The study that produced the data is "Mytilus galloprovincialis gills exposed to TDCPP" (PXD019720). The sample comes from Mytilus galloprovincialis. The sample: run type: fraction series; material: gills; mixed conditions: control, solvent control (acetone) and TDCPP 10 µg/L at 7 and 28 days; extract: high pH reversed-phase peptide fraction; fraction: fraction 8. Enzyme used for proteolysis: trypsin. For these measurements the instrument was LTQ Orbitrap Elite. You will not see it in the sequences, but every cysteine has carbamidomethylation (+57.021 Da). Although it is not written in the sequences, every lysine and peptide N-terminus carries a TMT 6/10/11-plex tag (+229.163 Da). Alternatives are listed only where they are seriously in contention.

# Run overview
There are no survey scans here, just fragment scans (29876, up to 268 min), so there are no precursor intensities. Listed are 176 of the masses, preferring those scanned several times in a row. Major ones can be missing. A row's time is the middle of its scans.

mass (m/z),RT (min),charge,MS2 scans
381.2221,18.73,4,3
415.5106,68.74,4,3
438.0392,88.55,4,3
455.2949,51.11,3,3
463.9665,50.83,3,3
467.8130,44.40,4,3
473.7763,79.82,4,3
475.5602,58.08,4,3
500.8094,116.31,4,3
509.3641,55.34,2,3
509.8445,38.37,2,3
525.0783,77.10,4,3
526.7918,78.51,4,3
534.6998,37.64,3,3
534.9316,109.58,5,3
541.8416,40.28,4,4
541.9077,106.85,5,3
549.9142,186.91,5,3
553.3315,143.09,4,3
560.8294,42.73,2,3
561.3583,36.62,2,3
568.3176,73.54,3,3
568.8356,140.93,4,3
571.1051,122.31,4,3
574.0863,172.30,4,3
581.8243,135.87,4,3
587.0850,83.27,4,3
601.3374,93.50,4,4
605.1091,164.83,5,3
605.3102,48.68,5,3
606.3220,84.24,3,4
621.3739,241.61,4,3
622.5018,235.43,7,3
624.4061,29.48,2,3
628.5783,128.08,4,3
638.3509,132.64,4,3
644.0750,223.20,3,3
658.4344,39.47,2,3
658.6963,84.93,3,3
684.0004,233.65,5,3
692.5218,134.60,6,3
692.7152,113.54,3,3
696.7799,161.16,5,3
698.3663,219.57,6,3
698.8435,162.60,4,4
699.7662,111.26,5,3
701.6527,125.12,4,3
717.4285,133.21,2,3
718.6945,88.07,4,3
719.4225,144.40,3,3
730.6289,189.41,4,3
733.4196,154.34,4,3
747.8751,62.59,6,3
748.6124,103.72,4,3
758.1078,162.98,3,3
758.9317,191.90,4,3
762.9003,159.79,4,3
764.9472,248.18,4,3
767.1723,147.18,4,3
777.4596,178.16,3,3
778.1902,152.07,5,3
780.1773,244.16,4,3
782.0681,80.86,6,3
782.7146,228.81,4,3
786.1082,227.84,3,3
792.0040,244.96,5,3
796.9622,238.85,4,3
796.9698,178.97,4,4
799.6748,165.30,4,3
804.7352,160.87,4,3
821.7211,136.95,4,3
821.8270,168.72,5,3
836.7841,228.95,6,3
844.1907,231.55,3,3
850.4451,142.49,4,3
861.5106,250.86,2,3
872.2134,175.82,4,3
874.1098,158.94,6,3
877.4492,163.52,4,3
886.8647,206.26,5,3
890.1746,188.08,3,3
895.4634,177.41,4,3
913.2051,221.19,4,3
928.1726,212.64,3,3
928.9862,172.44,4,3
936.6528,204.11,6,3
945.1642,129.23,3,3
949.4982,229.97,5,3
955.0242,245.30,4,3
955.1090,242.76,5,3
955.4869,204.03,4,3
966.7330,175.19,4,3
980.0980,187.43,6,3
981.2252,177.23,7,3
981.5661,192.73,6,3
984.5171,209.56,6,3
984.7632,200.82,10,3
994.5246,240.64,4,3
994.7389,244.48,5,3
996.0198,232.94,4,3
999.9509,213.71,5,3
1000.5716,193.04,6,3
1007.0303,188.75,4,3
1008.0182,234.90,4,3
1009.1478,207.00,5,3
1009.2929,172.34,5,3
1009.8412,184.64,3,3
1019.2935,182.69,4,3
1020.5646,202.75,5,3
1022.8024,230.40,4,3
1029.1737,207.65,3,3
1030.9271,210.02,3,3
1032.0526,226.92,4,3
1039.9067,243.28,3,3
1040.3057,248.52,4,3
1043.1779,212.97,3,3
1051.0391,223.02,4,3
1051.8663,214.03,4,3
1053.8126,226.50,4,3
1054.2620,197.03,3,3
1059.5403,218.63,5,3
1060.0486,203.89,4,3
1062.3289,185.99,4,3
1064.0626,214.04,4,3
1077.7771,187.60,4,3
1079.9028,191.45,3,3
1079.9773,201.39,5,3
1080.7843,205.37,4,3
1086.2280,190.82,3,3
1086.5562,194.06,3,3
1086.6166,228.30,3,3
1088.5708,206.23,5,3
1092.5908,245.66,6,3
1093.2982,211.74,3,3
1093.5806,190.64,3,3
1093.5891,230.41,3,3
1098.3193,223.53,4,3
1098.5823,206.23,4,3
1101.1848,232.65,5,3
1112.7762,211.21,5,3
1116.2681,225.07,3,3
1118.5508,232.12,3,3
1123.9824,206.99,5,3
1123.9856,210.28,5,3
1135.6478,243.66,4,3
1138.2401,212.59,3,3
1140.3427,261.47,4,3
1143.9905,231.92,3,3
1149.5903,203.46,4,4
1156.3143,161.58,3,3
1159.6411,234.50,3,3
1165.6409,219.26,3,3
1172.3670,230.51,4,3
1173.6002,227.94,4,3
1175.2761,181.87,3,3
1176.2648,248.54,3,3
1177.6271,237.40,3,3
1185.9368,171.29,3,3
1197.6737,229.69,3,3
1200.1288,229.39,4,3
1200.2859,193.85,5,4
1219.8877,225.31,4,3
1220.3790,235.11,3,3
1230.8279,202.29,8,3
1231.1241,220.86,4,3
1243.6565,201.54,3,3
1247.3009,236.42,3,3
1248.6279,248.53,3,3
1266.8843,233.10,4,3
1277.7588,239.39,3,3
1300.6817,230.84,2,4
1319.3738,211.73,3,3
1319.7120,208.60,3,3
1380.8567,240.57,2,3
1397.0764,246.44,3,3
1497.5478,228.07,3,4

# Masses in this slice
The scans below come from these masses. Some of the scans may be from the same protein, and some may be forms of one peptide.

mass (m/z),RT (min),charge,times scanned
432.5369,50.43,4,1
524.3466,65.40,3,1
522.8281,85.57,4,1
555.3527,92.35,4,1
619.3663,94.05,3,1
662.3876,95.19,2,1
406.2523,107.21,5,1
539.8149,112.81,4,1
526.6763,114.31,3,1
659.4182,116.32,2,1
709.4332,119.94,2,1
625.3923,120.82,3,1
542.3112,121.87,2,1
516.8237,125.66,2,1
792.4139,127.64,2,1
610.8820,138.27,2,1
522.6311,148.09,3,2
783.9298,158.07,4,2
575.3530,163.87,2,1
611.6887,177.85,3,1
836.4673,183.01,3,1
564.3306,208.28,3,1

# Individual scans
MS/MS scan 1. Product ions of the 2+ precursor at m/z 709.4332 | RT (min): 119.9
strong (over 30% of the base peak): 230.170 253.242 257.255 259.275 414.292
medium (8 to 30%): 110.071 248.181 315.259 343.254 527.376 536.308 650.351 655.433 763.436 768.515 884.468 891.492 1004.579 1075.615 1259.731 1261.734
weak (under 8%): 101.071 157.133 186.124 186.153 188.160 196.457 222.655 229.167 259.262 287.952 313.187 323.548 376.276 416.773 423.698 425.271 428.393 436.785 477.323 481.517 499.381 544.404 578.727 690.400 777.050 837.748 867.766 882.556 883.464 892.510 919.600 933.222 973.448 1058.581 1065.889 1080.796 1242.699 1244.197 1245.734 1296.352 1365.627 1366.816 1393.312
Candidates:
  IAIQLNCK, high
Source protein: Aubergine (MGAL_10B073040, A0A8B6G8F3)
Annotation: {"immonium Q": 101.071, "intact tag": 230.170, "internal-AIQ": 313.187, "a1": 315.259, "b1": 343.254, "y1": 376.276, "b2": 414.292, "a3": 499.381, "b3": 527.376, "y2": 536.308, "y3": 650.351, "b4": 655.433, "y4": 763.436, "b5": 768.515, "b6": 882.556, "y5": 891.492, "y6": 1004.579, "y7-17": 1058.581, "y7": 1075.615}

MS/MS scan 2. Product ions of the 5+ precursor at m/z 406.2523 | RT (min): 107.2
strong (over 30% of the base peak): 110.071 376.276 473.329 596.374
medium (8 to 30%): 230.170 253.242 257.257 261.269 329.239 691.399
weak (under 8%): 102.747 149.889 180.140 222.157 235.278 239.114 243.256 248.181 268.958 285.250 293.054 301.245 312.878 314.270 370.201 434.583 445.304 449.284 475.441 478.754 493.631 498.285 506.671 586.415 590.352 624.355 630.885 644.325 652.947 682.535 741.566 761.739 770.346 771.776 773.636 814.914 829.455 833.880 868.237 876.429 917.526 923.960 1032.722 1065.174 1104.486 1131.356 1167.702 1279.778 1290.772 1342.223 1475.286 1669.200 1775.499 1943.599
Candidates:
  VFNTHLLLHHIPK, fairly high
Source protein: Sulfotransferase domain-containing protein (MGAL_10B054120, A0A8B6HGU1)
Annotation: {"immonium H": 110.071, "intact tag": 230.170, "internal-TH": 239.114, "a1": 301.245, "b1": 329.239, "y1": 376.276, "y2": 473.329, "y3": 586.415, "b3": 590.352, "b4": 691.399, "b8": 1167.702}

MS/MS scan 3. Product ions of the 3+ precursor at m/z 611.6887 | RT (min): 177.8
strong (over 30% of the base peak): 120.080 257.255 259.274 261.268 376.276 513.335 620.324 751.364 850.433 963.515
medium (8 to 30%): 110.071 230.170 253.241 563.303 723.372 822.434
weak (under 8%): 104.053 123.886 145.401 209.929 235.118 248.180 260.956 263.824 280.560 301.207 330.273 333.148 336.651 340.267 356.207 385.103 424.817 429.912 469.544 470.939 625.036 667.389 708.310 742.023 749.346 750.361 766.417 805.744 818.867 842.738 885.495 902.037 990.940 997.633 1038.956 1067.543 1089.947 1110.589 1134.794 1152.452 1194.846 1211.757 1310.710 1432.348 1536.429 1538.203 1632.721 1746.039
Candidates:
  AFDGMVLFLPHK, high
Source protein: Aubergine (MGAL_10B073040, A0A8B6G8F3)
Annotation: {"immonium M": 104.053, "immonium H": 110.071, "immonium F": 120.080, "intact tag": 230.170, "internal-PH": 235.118, "b1": 301.207, "y1": 376.276, "y2": 513.335, "b3": 563.303, "b4": 620.324, "a5": 723.372, "b5": 751.364, "a6": 822.434, "b6": 850.433, "b7": 963.515, "b8": 1110.589}

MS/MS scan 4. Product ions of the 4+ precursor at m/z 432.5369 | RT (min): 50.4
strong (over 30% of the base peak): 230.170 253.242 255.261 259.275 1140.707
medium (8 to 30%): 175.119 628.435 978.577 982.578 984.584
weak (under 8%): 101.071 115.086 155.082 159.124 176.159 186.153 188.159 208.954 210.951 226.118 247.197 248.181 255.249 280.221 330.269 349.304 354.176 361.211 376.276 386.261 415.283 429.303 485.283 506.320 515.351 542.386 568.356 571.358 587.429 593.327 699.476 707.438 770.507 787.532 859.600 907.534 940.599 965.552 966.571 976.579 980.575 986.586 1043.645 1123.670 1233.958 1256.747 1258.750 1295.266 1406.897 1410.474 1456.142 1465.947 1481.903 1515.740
Candidates:
  KPGAQAALKR, high
Source protein: Splicing factor, proline- and glutamine-rich (MGAL_10B093700, A0A8B6G424)
Annotation: {"immonium Q": 101.071, "y1": 175.119, "intact tag": 230.170, "b6(2+)": 506.320, "y2-17": 515.351, "b1": 587.429, "y3-17": 628.435, "y4-17": 699.476, "y5-17": 770.507, "y5": 787.532, "b5": 940.599, "y8": 1043.645, "y9-17": 1123.670, "y9": 1140.707}

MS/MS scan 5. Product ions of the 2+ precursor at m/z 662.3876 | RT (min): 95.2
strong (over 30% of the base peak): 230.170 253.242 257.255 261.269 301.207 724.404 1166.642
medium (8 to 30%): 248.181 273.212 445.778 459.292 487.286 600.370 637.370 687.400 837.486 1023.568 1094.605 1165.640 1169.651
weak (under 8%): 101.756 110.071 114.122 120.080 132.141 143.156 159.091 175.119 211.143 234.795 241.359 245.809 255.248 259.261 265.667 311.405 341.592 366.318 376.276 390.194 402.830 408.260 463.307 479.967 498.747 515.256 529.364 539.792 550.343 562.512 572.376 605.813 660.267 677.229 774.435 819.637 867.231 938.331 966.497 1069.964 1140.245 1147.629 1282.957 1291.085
Candidates:
  AWISSSSK, high
Source protein: Uncharacterized protein (MGAL_10B069891, A0A8B6E7E0)
Annotation: {"immonium W": 159.091, "intact tag": 230.170, "a1": 273.212, "b1": 301.207, "y1": 376.276, "a2": 459.292, "y2": 463.307, "b2": 487.286, "y3": 550.343, "a3": 572.376, "b3": 600.370, "y4": 637.370, "b4": 687.400, "y5": 724.404, "b5": 774.435, "y6": 837.486, "y7": 1023.568}

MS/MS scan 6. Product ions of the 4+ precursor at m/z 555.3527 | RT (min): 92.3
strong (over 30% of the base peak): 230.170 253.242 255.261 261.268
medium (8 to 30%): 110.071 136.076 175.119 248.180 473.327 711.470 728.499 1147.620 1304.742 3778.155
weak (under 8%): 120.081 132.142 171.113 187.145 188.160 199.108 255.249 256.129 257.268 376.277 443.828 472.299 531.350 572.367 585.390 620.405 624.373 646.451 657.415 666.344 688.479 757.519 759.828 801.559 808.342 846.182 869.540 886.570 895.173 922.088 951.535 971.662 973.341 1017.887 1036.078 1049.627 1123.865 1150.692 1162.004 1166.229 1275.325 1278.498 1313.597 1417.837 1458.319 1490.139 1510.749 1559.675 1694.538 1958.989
Candidates:
  KTLLGPTYGTPVKR, high
Source protein: Cilia- and flagella-associated protein 251 (MGAL_10B054401, A0A8B6G643)
Annotation: {"immonium Y": 136.076, "y1": 175.119, "intact tag": 230.170, "b7(2+)": 585.390, "y9(2+)": 624.373, "b2": 688.479, "y4-17": 711.470, "y4": 728.499, "b3": 801.559, "y6-17": 869.540, "y6": 886.570, "b5": 971.662, "y7": 1049.627, "y8": 1150.692, "y10": 1304.742, "y11": 1417.837}

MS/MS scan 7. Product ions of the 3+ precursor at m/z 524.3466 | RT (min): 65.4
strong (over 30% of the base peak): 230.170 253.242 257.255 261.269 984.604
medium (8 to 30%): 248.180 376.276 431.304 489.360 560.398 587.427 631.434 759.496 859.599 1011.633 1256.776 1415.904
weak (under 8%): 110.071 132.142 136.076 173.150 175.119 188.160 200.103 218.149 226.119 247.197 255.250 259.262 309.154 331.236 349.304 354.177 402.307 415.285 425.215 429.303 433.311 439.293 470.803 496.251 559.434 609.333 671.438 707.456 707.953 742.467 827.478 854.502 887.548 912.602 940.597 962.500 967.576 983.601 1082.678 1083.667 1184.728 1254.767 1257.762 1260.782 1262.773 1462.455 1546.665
Relative to scan 4, the neutral mass is about 156.10 Da lighter. The peaks in common include scan 4's b1 and b5. Shifted by that mass: that scan's y5 to 631.434 (y4 here), y8 to 887.548 (y7 here), y9 to 984.604 (y8 here).
Candidates:
  KPGAQAALK, high
Source protein: Splicing factor, proline- and glutamine-rich (MGAL_10B093700, A0A8B6G424)
Annotation: {"internal-PGA": 226.119, "intact tag": 230.170, "internal-PGAQ": 354.177, "y1": 376.276, "internal-PGAQA": 425.215, "b5(2+)": 470.803, "y2": 489.360, "internal-PGAQAA": 496.251, "a1": 559.434, "y3": 560.398, "b1": 587.427, "y4": 631.434, "y5-17": 742.467, "y5": 759.496, "y7": 887.548, "a5": 912.602, "b5": 940.597, "y8-17": 967.576, "y8": 984.604, "b6": 1011.633, "b7": 1082.678}

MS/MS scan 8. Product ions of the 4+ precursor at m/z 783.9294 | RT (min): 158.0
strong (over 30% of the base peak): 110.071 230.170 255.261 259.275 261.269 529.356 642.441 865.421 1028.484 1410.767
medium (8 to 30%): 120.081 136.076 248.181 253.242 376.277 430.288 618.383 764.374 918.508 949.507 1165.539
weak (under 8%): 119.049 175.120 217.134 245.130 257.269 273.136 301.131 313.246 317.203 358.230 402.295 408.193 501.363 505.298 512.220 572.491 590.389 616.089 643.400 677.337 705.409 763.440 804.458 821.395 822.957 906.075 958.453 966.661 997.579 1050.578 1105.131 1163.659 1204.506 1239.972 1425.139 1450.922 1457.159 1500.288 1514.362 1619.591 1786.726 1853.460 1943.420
Candidates:
  SIVLPTSKPFYLYHYTSTLCQR, fairly high
Source protein: Apextrin-like protein (apelP, G0YL87)
Annotation: {"immonium H": 110.071, "immonium F": 120.081, "immonium Y": 136.076, "y1": 175.120, "intact tag": 230.170, "b1": 317.203, "a2": 402.295, "internal-PFY": 408.193, "b2": 430.288, "a3": 501.363, "b3": 529.356, "b4": 642.441, "internal-PTSK": 643.400, "y5": 677.337, "y6": 764.374, "internal-PFYLYH": 821.395, "y7": 865.421, "y8": 1028.484, "y9": 1165.539}

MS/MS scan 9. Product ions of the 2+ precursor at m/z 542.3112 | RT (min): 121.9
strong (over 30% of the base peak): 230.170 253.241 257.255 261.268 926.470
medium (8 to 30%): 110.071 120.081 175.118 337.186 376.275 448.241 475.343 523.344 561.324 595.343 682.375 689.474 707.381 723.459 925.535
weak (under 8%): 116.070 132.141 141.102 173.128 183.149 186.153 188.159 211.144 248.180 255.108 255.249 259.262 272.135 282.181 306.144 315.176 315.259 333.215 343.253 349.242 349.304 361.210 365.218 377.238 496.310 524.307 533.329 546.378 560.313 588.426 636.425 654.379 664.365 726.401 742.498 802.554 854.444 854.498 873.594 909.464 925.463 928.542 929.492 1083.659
Candidates:
  FFASLNR, low
Source protein: Aubergine (MGAL_10B073040, A0A8B6G8F3), if the peptide is right
Annotation: {"immonium F": 120.081, "y1": 175.118, "intact tag": 230.170, "y2-17": 272.135, "a1": 349.242, "b1": 377.238, "a2": 496.310, "b2": 524.307, "y5": 560.313, "b3": 595.343, "a4": 654.379, "b4-18": 664.365, "b4": 682.375, "y6": 707.381}

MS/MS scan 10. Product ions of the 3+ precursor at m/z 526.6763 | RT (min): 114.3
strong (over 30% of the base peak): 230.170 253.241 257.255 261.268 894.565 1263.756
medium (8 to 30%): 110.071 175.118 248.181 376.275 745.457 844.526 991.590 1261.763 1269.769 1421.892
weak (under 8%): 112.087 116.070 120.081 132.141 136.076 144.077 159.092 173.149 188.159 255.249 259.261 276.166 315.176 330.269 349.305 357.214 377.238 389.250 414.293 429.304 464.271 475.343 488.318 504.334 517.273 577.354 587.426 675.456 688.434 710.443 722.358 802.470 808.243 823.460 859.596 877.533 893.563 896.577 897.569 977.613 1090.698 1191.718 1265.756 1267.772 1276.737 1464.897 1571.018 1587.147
Candidates:
  KFVGSIVLTR, fairly high
Source protein: Aubergine (MGAL_10B073040, A0A8B6G8F3)
Annotation: {"immonium R-17": 112.087, "immonium F": 120.081, "y1": 175.118, "intact tag": 230.170, "y2": 276.166, "y3": 389.250, "y4": 488.318, "b1": 587.426, "y6": 688.434, "y7": 745.457, "y8": 844.526, "b5": 977.613, "y9": 991.590, "b6": 1090.698}

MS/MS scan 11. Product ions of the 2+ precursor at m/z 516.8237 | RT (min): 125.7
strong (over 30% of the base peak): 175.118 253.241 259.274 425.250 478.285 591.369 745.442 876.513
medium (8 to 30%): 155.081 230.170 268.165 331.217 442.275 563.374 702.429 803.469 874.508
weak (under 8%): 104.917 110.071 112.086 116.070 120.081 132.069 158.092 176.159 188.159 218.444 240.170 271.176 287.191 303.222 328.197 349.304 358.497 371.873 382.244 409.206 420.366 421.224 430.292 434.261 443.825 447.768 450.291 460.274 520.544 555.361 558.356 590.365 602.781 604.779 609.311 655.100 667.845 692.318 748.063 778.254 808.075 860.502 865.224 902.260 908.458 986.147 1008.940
Candidates:
  TFLPGLR, fairly high
Source protein: Phospholipase A2 (MGAL_10B049017, A0A8B6FZU3)
Annotation: {"immonium R-17": 112.086, "immonium F": 120.081, "internal-PG": 155.081, "y1-17": 158.092, "y1": 175.118, "intact tag": 230.170, "internal-LPG": 268.165, "y2-17": 271.176, "a1": 303.222, "y3-17": 328.197, "b1": 331.217, "y4-17": 425.250, "y4": 442.275, "a2": 450.291, "b2-18": 460.274, "b2": 478.285, "y5": 555.361, "a3": 563.374, "b3": 591.369, "y6": 702.429, "b5": 745.442}

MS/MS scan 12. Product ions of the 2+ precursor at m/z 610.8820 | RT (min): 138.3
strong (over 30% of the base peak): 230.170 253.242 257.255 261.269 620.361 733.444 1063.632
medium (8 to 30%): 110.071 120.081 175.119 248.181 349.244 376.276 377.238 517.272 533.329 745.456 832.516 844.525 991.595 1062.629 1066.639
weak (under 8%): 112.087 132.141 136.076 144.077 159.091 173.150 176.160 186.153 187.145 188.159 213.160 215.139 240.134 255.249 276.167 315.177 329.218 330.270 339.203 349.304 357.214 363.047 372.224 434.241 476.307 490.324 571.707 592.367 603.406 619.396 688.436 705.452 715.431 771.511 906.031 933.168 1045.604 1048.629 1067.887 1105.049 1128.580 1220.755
Against scan 10, this peptide measures about 357.26 Da lighter. The peaks in common include scan 10's y1, y2, y6, y7 and y8. Shifted by that mass: scan 10's b5 to 620.361 (b4 here), b6 to 733.444 (b5 here).
Candidates:
  FVGSIVLTR, high
Source protein: Aubergine (MGAL_10B073040, A0A8B6G8F3)
Annotation: {"immonium R-17": 112.087, "immonium F": 120.081, "y1": 175.119, "intact tag": 230.170, "y2": 276.167, "a1": 349.244, "internal-VGSI": 357.214, "y3-17": 372.224, "b1": 377.238, "b2": 476.307, "b3": 533.329, "a4": 592.367, "b4": 620.361, "y6": 688.436, "a5": 705.452, "b5-18": 715.431, "b5": 733.444, "y7": 745.456, "b6": 832.516, "y8": 844.525, "precursor": 1220.755}

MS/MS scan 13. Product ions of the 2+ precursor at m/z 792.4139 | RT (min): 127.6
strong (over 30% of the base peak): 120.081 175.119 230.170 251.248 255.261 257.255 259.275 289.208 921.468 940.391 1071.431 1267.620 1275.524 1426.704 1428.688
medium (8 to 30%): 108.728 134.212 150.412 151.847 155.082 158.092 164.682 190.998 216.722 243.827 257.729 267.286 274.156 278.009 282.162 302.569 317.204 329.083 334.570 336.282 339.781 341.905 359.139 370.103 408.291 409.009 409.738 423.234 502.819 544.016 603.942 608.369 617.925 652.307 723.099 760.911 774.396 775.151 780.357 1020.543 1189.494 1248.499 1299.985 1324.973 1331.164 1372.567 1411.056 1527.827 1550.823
Candidates:
  SPCTVFVFNQR, medium
Source protein: CUB domain-containing protein (MGAL_10B030630, A0A8B6BT11), if the peptide is right
Annotation: {"immonium F": 120.081, "y1-17": 158.092, "y1": 175.119, "intact tag": 230.170, "a1": 289.208, "b1": 317.204, "b5": 774.396, "b6": 921.468, "b7": 1020.543, "y10": 1267.620}

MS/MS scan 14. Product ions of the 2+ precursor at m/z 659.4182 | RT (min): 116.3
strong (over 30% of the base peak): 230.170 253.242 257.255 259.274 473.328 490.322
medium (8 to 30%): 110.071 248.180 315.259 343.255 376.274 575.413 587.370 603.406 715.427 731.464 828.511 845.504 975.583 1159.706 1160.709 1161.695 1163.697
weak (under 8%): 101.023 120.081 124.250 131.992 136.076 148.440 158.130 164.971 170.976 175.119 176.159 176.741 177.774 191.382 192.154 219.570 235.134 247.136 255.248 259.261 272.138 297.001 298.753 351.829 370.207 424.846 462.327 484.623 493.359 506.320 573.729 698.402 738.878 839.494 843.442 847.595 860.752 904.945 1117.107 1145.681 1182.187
Candidates:
  IFIQNPK, high
Source protein: Myosin I (MGAL_10B086780, A0A8B6BF42)
Annotation: {"immonium F": 120.081, "intact tag": 230.170, "a1": 315.259, "b1": 343.255, "y1": 376.274, "a2": 462.327, "y2": 473.328, "b2": 490.322, "a3": 575.413, "y3": 587.370, "b3": 603.406, "y4-17": 698.402, "y4": 715.427, "b4": 731.464, "y5": 828.511, "b5": 845.504, "y6": 975.583}

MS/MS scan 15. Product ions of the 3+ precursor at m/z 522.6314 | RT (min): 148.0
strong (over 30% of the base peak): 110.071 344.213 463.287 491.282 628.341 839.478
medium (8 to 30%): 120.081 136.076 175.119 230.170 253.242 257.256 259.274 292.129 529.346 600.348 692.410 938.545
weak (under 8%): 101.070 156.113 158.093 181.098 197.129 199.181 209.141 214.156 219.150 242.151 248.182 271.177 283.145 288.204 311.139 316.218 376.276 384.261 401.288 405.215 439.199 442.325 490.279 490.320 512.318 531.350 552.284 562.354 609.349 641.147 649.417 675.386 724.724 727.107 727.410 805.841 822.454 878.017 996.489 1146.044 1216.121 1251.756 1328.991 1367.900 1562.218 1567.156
Candidates:
  NFHVFYQLLR, high
Source protein: Myosin I (MGAL_10B086780, A0A8B6BF42)
Annotation: {"immonium Q": 101.070, "immonium H": 110.071, "immonium F": 120.081, "immonium Y": 136.076, "y1-17": 158.093, "y1": 175.119, "internal-QL-28": 214.156, "intact tag": 230.170, "internal-QL": 242.151, "y2-17": 271.177, "internal-FY-28": 283.145, "y2": 288.204, "internal-YQ": 292.129, "internal-FY": 311.139, "a1": 316.218, "b1": 344.213, "y3-17": 384.261, "y3": 401.288, "internal-YQL": 405.215, "internal-FYQ": 439.199, "a2": 463.287, "b2": 491.282, "y4-17": 512.318, "y4": 529.346, "internal-FYQL": 552.284, "a3": 600.348, "b3": 628.341, "y5-17": 675.386, "y5": 692.410, "b4": 727.410, "y6-17": 822.454, "y6": 839.478, "y7": 938.545}

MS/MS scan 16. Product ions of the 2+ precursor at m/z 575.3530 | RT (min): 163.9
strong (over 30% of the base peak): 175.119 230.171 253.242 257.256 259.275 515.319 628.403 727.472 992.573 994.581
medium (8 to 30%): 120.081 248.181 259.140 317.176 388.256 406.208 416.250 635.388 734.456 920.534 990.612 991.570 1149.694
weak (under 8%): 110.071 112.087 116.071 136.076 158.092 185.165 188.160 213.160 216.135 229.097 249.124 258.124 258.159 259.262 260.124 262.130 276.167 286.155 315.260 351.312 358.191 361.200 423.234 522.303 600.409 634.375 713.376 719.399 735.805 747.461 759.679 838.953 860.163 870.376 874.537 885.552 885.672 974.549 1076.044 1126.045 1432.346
Candidates:
  WVIVFTR, high
Source protein: Aubergine (MGAL_10B073040, A0A8B6G8F3)
Annotation: {"immonium R-17": 112.087, "immonium F": 120.081, "y1-17": 158.092, "y1": 175.119, "intact tag": 230.171, "y2-18": 258.159, "y2-17": 259.140, "y2": 276.167, "a1": 388.256, "y3-17": 406.208, "b1": 416.250, "y3": 423.234, "b2": 515.319, "y4": 522.303, "a3": 600.409, "b3": 628.403, "y5": 635.388, "b4": 727.472, "y6": 734.456, "b5": 874.537, "precursor": 1149.694}

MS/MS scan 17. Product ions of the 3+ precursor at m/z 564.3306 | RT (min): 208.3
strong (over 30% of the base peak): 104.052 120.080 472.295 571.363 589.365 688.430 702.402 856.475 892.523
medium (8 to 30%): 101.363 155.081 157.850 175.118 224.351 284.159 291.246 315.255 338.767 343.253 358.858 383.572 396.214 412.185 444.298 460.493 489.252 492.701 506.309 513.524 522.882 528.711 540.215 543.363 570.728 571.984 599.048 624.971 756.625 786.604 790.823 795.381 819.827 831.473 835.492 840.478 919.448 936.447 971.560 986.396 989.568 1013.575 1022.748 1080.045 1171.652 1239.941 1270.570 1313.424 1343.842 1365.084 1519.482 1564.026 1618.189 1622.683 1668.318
Candidates:
  LEVMPGFVTSILR, high
Source protein: Aubergine (MGAL_10B073040, A0A8B6G8F3)
Annotation: {"immonium M": 104.052, "immonium F": 120.080, "internal-PG": 155.081, "y1": 175.118, "a1": 315.255, "b1": 343.253, "a2": 444.298, "b2": 472.295, "a3": 543.363, "b3": 571.363, "y5": 589.365, "y6": 688.430, "b4": 702.402, "y7": 835.492, "b6": 856.475, "y8": 892.523, "y9-18": 971.560, "y9": 989.568}

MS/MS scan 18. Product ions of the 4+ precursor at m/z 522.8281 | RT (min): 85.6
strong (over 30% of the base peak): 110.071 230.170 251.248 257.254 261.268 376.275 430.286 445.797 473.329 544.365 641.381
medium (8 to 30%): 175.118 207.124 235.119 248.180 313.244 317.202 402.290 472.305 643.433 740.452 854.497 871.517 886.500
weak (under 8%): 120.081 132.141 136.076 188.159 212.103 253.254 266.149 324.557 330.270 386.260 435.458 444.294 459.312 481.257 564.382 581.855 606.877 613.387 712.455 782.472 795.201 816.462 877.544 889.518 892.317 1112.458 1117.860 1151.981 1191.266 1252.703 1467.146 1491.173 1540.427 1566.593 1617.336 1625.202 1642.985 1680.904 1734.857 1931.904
Candidates:
  SLPNVNKPHVAPK, high
Source protein: Afadin (MGAL_10B075849, A0A8B6HJJ4)
Annotation: {"immonium H": 110.071, "intact tag": 230.170, "b1": 317.202, "y1": 376.275, "a2": 402.290, "b2": 430.286, "y2": 473.329, "y3": 544.365, "a4": 613.387, "b4": 641.381, "y4": 643.433, "a5": 712.455, "b5": 740.452, "internal-PNVNK": 782.472, "b6": 854.497, "y6": 877.544}

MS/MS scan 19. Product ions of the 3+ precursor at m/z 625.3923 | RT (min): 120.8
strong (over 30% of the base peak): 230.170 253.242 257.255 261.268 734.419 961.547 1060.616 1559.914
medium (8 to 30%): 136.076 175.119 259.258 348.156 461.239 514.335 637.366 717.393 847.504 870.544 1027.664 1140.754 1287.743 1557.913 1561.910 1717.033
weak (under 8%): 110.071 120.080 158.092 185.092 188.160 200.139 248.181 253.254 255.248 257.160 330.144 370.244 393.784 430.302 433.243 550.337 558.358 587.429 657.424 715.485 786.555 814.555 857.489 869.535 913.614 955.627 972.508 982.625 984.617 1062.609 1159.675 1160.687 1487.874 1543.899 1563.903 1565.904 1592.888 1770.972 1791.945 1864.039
Candidates:
  KQVVNIPSYIVR, high
Source protein: Small ribosomal subunit protein uS4 (MGAL_10B044863, A0A8B6H5I1)
Annotation: {"immonium Y": 136.076, "y1-17": 158.092, "y1": 175.119, "internal-PS": 185.092, "intact tag": 230.170, "y2-17": 257.160, "internal-PSY-18": 330.144, "internal-PSY": 348.156, "y3-17": 370.244, "internal-IPSY": 461.239, "b5(2+)": 514.335, "y4": 550.337, "b1": 587.429, "y5": 637.366, "b2": 715.485, "y6-17": 717.393, "y6": 734.419, "a3": 786.555, "b3": 814.555, "y7": 847.504, "y8": 961.547, "b5": 1027.664, "y9": 1060.616, "b6": 1140.754, "y10": 1159.675, "y10 13C": 1160.687, "y11": 1287.743}

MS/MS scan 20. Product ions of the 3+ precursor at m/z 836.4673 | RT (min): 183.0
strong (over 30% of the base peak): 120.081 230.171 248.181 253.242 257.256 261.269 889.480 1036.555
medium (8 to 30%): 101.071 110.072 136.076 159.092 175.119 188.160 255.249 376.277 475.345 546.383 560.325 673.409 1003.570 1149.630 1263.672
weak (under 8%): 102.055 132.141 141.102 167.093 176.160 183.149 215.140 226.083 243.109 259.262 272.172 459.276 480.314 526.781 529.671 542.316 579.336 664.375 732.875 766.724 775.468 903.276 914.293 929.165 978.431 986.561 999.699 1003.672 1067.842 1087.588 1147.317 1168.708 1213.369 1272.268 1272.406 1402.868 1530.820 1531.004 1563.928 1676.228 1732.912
Candidates:
  TQTLTDFINQINTNQAVK, high
Source protein: Aubergine (MGAL_10B073040, A0A8B6G8F3)
Annotation: {"immonium Q": 101.071, "immonium F": 120.081, "intact tag": 230.171, "y1": 376.277, "b2": 459.276, "y2": 475.345, "b3-18": 542.316, "y3": 546.383, "b3": 560.325, "b4": 673.409, "b6": 889.480, "y7-17": 986.561, "y7": 1003.570, "b7": 1036.555, "b8": 1149.630, "b9": 1263.672}

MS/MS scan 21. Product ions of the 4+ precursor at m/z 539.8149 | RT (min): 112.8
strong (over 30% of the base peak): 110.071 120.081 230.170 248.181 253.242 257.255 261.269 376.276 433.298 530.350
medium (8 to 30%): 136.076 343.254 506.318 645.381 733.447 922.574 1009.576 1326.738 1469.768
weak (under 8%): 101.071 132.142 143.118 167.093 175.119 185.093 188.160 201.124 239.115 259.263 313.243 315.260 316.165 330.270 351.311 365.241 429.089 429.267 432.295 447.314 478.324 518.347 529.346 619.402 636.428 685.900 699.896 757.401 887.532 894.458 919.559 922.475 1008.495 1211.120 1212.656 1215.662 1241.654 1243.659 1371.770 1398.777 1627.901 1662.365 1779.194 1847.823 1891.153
Candidates:
  LYINHRPAFGLDPGK, high
Source protein: Cilia- and flagella-associated protein 251 (MGAL_10B054401, A0A8B6G643)
Annotation: {"immonium H": 110.071, "immonium F": 120.081, "immonium Y": 136.076, "intact tag": 230.170, "a1": 315.260, "internal-PAF": 316.165, "b1": 343.254, "y1": 376.276, "y2": 433.298, "a2": 478.324, "b2": 506.318, "y3": 530.350, "b3": 619.402, "y4": 645.381, "b10(2+)": 699.896, "b4": 733.447, "b6-17": 1009.576, "b10": 1398.777}

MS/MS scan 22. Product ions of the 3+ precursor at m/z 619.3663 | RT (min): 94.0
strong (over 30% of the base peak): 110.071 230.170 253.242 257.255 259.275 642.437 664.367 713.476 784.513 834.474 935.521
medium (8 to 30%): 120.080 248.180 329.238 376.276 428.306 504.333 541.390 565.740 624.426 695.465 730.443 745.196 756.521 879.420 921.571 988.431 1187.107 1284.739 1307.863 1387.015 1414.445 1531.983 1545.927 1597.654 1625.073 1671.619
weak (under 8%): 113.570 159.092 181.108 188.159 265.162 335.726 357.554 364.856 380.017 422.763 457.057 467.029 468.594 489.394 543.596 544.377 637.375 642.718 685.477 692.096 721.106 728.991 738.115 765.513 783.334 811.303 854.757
Candidates:
  VVLTAAHTGICQK, high
Source protein: a variant or close relative of CUB domain-containing protein (MGAL_10B030630, A0A8B6BT11)
Annotation: {"immonium H": 110.071, "intact tag": 230.170, "b1": 329.238, "y1": 376.276, "b2": 428.306, "y2": 504.333, "b3": 541.390, "b4-18": 624.426, "b4": 642.437, "y3": 664.367, "a5": 685.477, "b5-18": 695.465, "b5": 713.476, "a6": 756.521, "b6": 784.513, "y5": 834.474, "b7": 921.571, "y6": 935.521}

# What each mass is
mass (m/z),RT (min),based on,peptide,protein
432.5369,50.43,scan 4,KPGAQAALKR,"Splicing factor, proline- and glutamine-rich (A0A8B6G424)"
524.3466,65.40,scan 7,KPGAQAALK,"Splicing factor, proline- and glutamine-rich (A0A8B6G424)"
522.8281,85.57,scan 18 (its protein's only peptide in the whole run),SLPNVNKPHVAPK,Afadin (A0A8B6HJJ4) (rests on one peptide)
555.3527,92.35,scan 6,KTLLGPTYGTPVKR,Cilia- and flagella-associated protein 251 (A0A8B6G643)
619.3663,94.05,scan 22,VVLTAAHTGICQK,a variant or close relative of CUB domain-containing protein (A0A8B6BT11)
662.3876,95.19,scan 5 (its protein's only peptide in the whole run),AWISSSSK,Uncharacterized protein (A0A8B6E7E0) (rests on one peptide)
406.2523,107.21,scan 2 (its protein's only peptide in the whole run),VFNTHLLLHHIPK,Sulfotransferase domain-containing protein (A0A8B6HGU1) (rests on one peptide)
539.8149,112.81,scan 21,LYINHRPAFGLDPGK,Cilia- and flagella-associated protein 251 (A0A8B6G643)
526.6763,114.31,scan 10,KFVGSIVLTR,Aubergine (A0A8B6G8F3)
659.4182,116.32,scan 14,IFIQNPK,Myosin I (A0A8B6BF42)
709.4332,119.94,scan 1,IAIQLNCK,Aubergine (A0A8B6G8F3)
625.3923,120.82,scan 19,KQVVNIPSYIVR,Small ribosomal subunit protein uS4 (A0A8B6H5I1)
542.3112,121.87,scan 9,FFASLNR (uncertain),"Aubergine (A0A8B6G8F3), if the peptide is right"
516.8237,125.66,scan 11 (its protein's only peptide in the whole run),TFLPGLR,Phospholipase A2 (A0A8B6FZU3) (rests on one peptide)
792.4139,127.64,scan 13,SPCTVFVFNQR (uncertain),"CUB domain-containing protein (A0A8B6BT11), if the peptide is right"
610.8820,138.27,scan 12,FVGSIVLTR,Aubergine (A0A8B6G8F3)
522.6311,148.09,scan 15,NFHVFYQLLR,Myosin I (A0A8B6BF42)
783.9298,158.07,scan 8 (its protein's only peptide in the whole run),SIVLPTSKPFYLYHYTSTLCQR,apelP (rests on one peptide)
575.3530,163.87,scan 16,WVIVFTR,Aubergine (A0A8B6G8F3)
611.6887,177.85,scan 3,AFDGMVLFLPHK,Aubergine (A0A8B6G8F3)
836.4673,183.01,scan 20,TQTLTDFINQINTNQAVK,Aubergine (A0A8B6G8F3)
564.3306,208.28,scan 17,LEVMPGFVTSILR,Aubergine (A0A8B6G8F3)

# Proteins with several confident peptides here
- Scans 1, 3, 10, 12, 16, 17 and 20: 7 peptides of Aubergine (MGAL_10B073040, A0A8B6G8F3). These scans cover residues 171-182, 256-268, 312-321, 427-444, 506-512 and 615-622 of its 931 residues. Scan 9 may belong here too.
- Scans 4 and 7: 2 peptides of Splicing factor, proline- and glutamine-rich (MGAL_10B093700, A0A8B6G424). These scans cover residues 250-259 of its 366 residues.
- Scans 6 and 21: 2 peptides of Cilia- and flagella-associated protein 251 (MGAL_10B054401, A0A8B6G643). These scans cover residues 790-803 and 990-1004 of its 1025 residues.
- Scans 14 and 15: 2 peptides of Myosin I (MGAL_10B086780, A0A8B6BF42). These scans cover residues 204-213 and 691-697 of its 856 residues.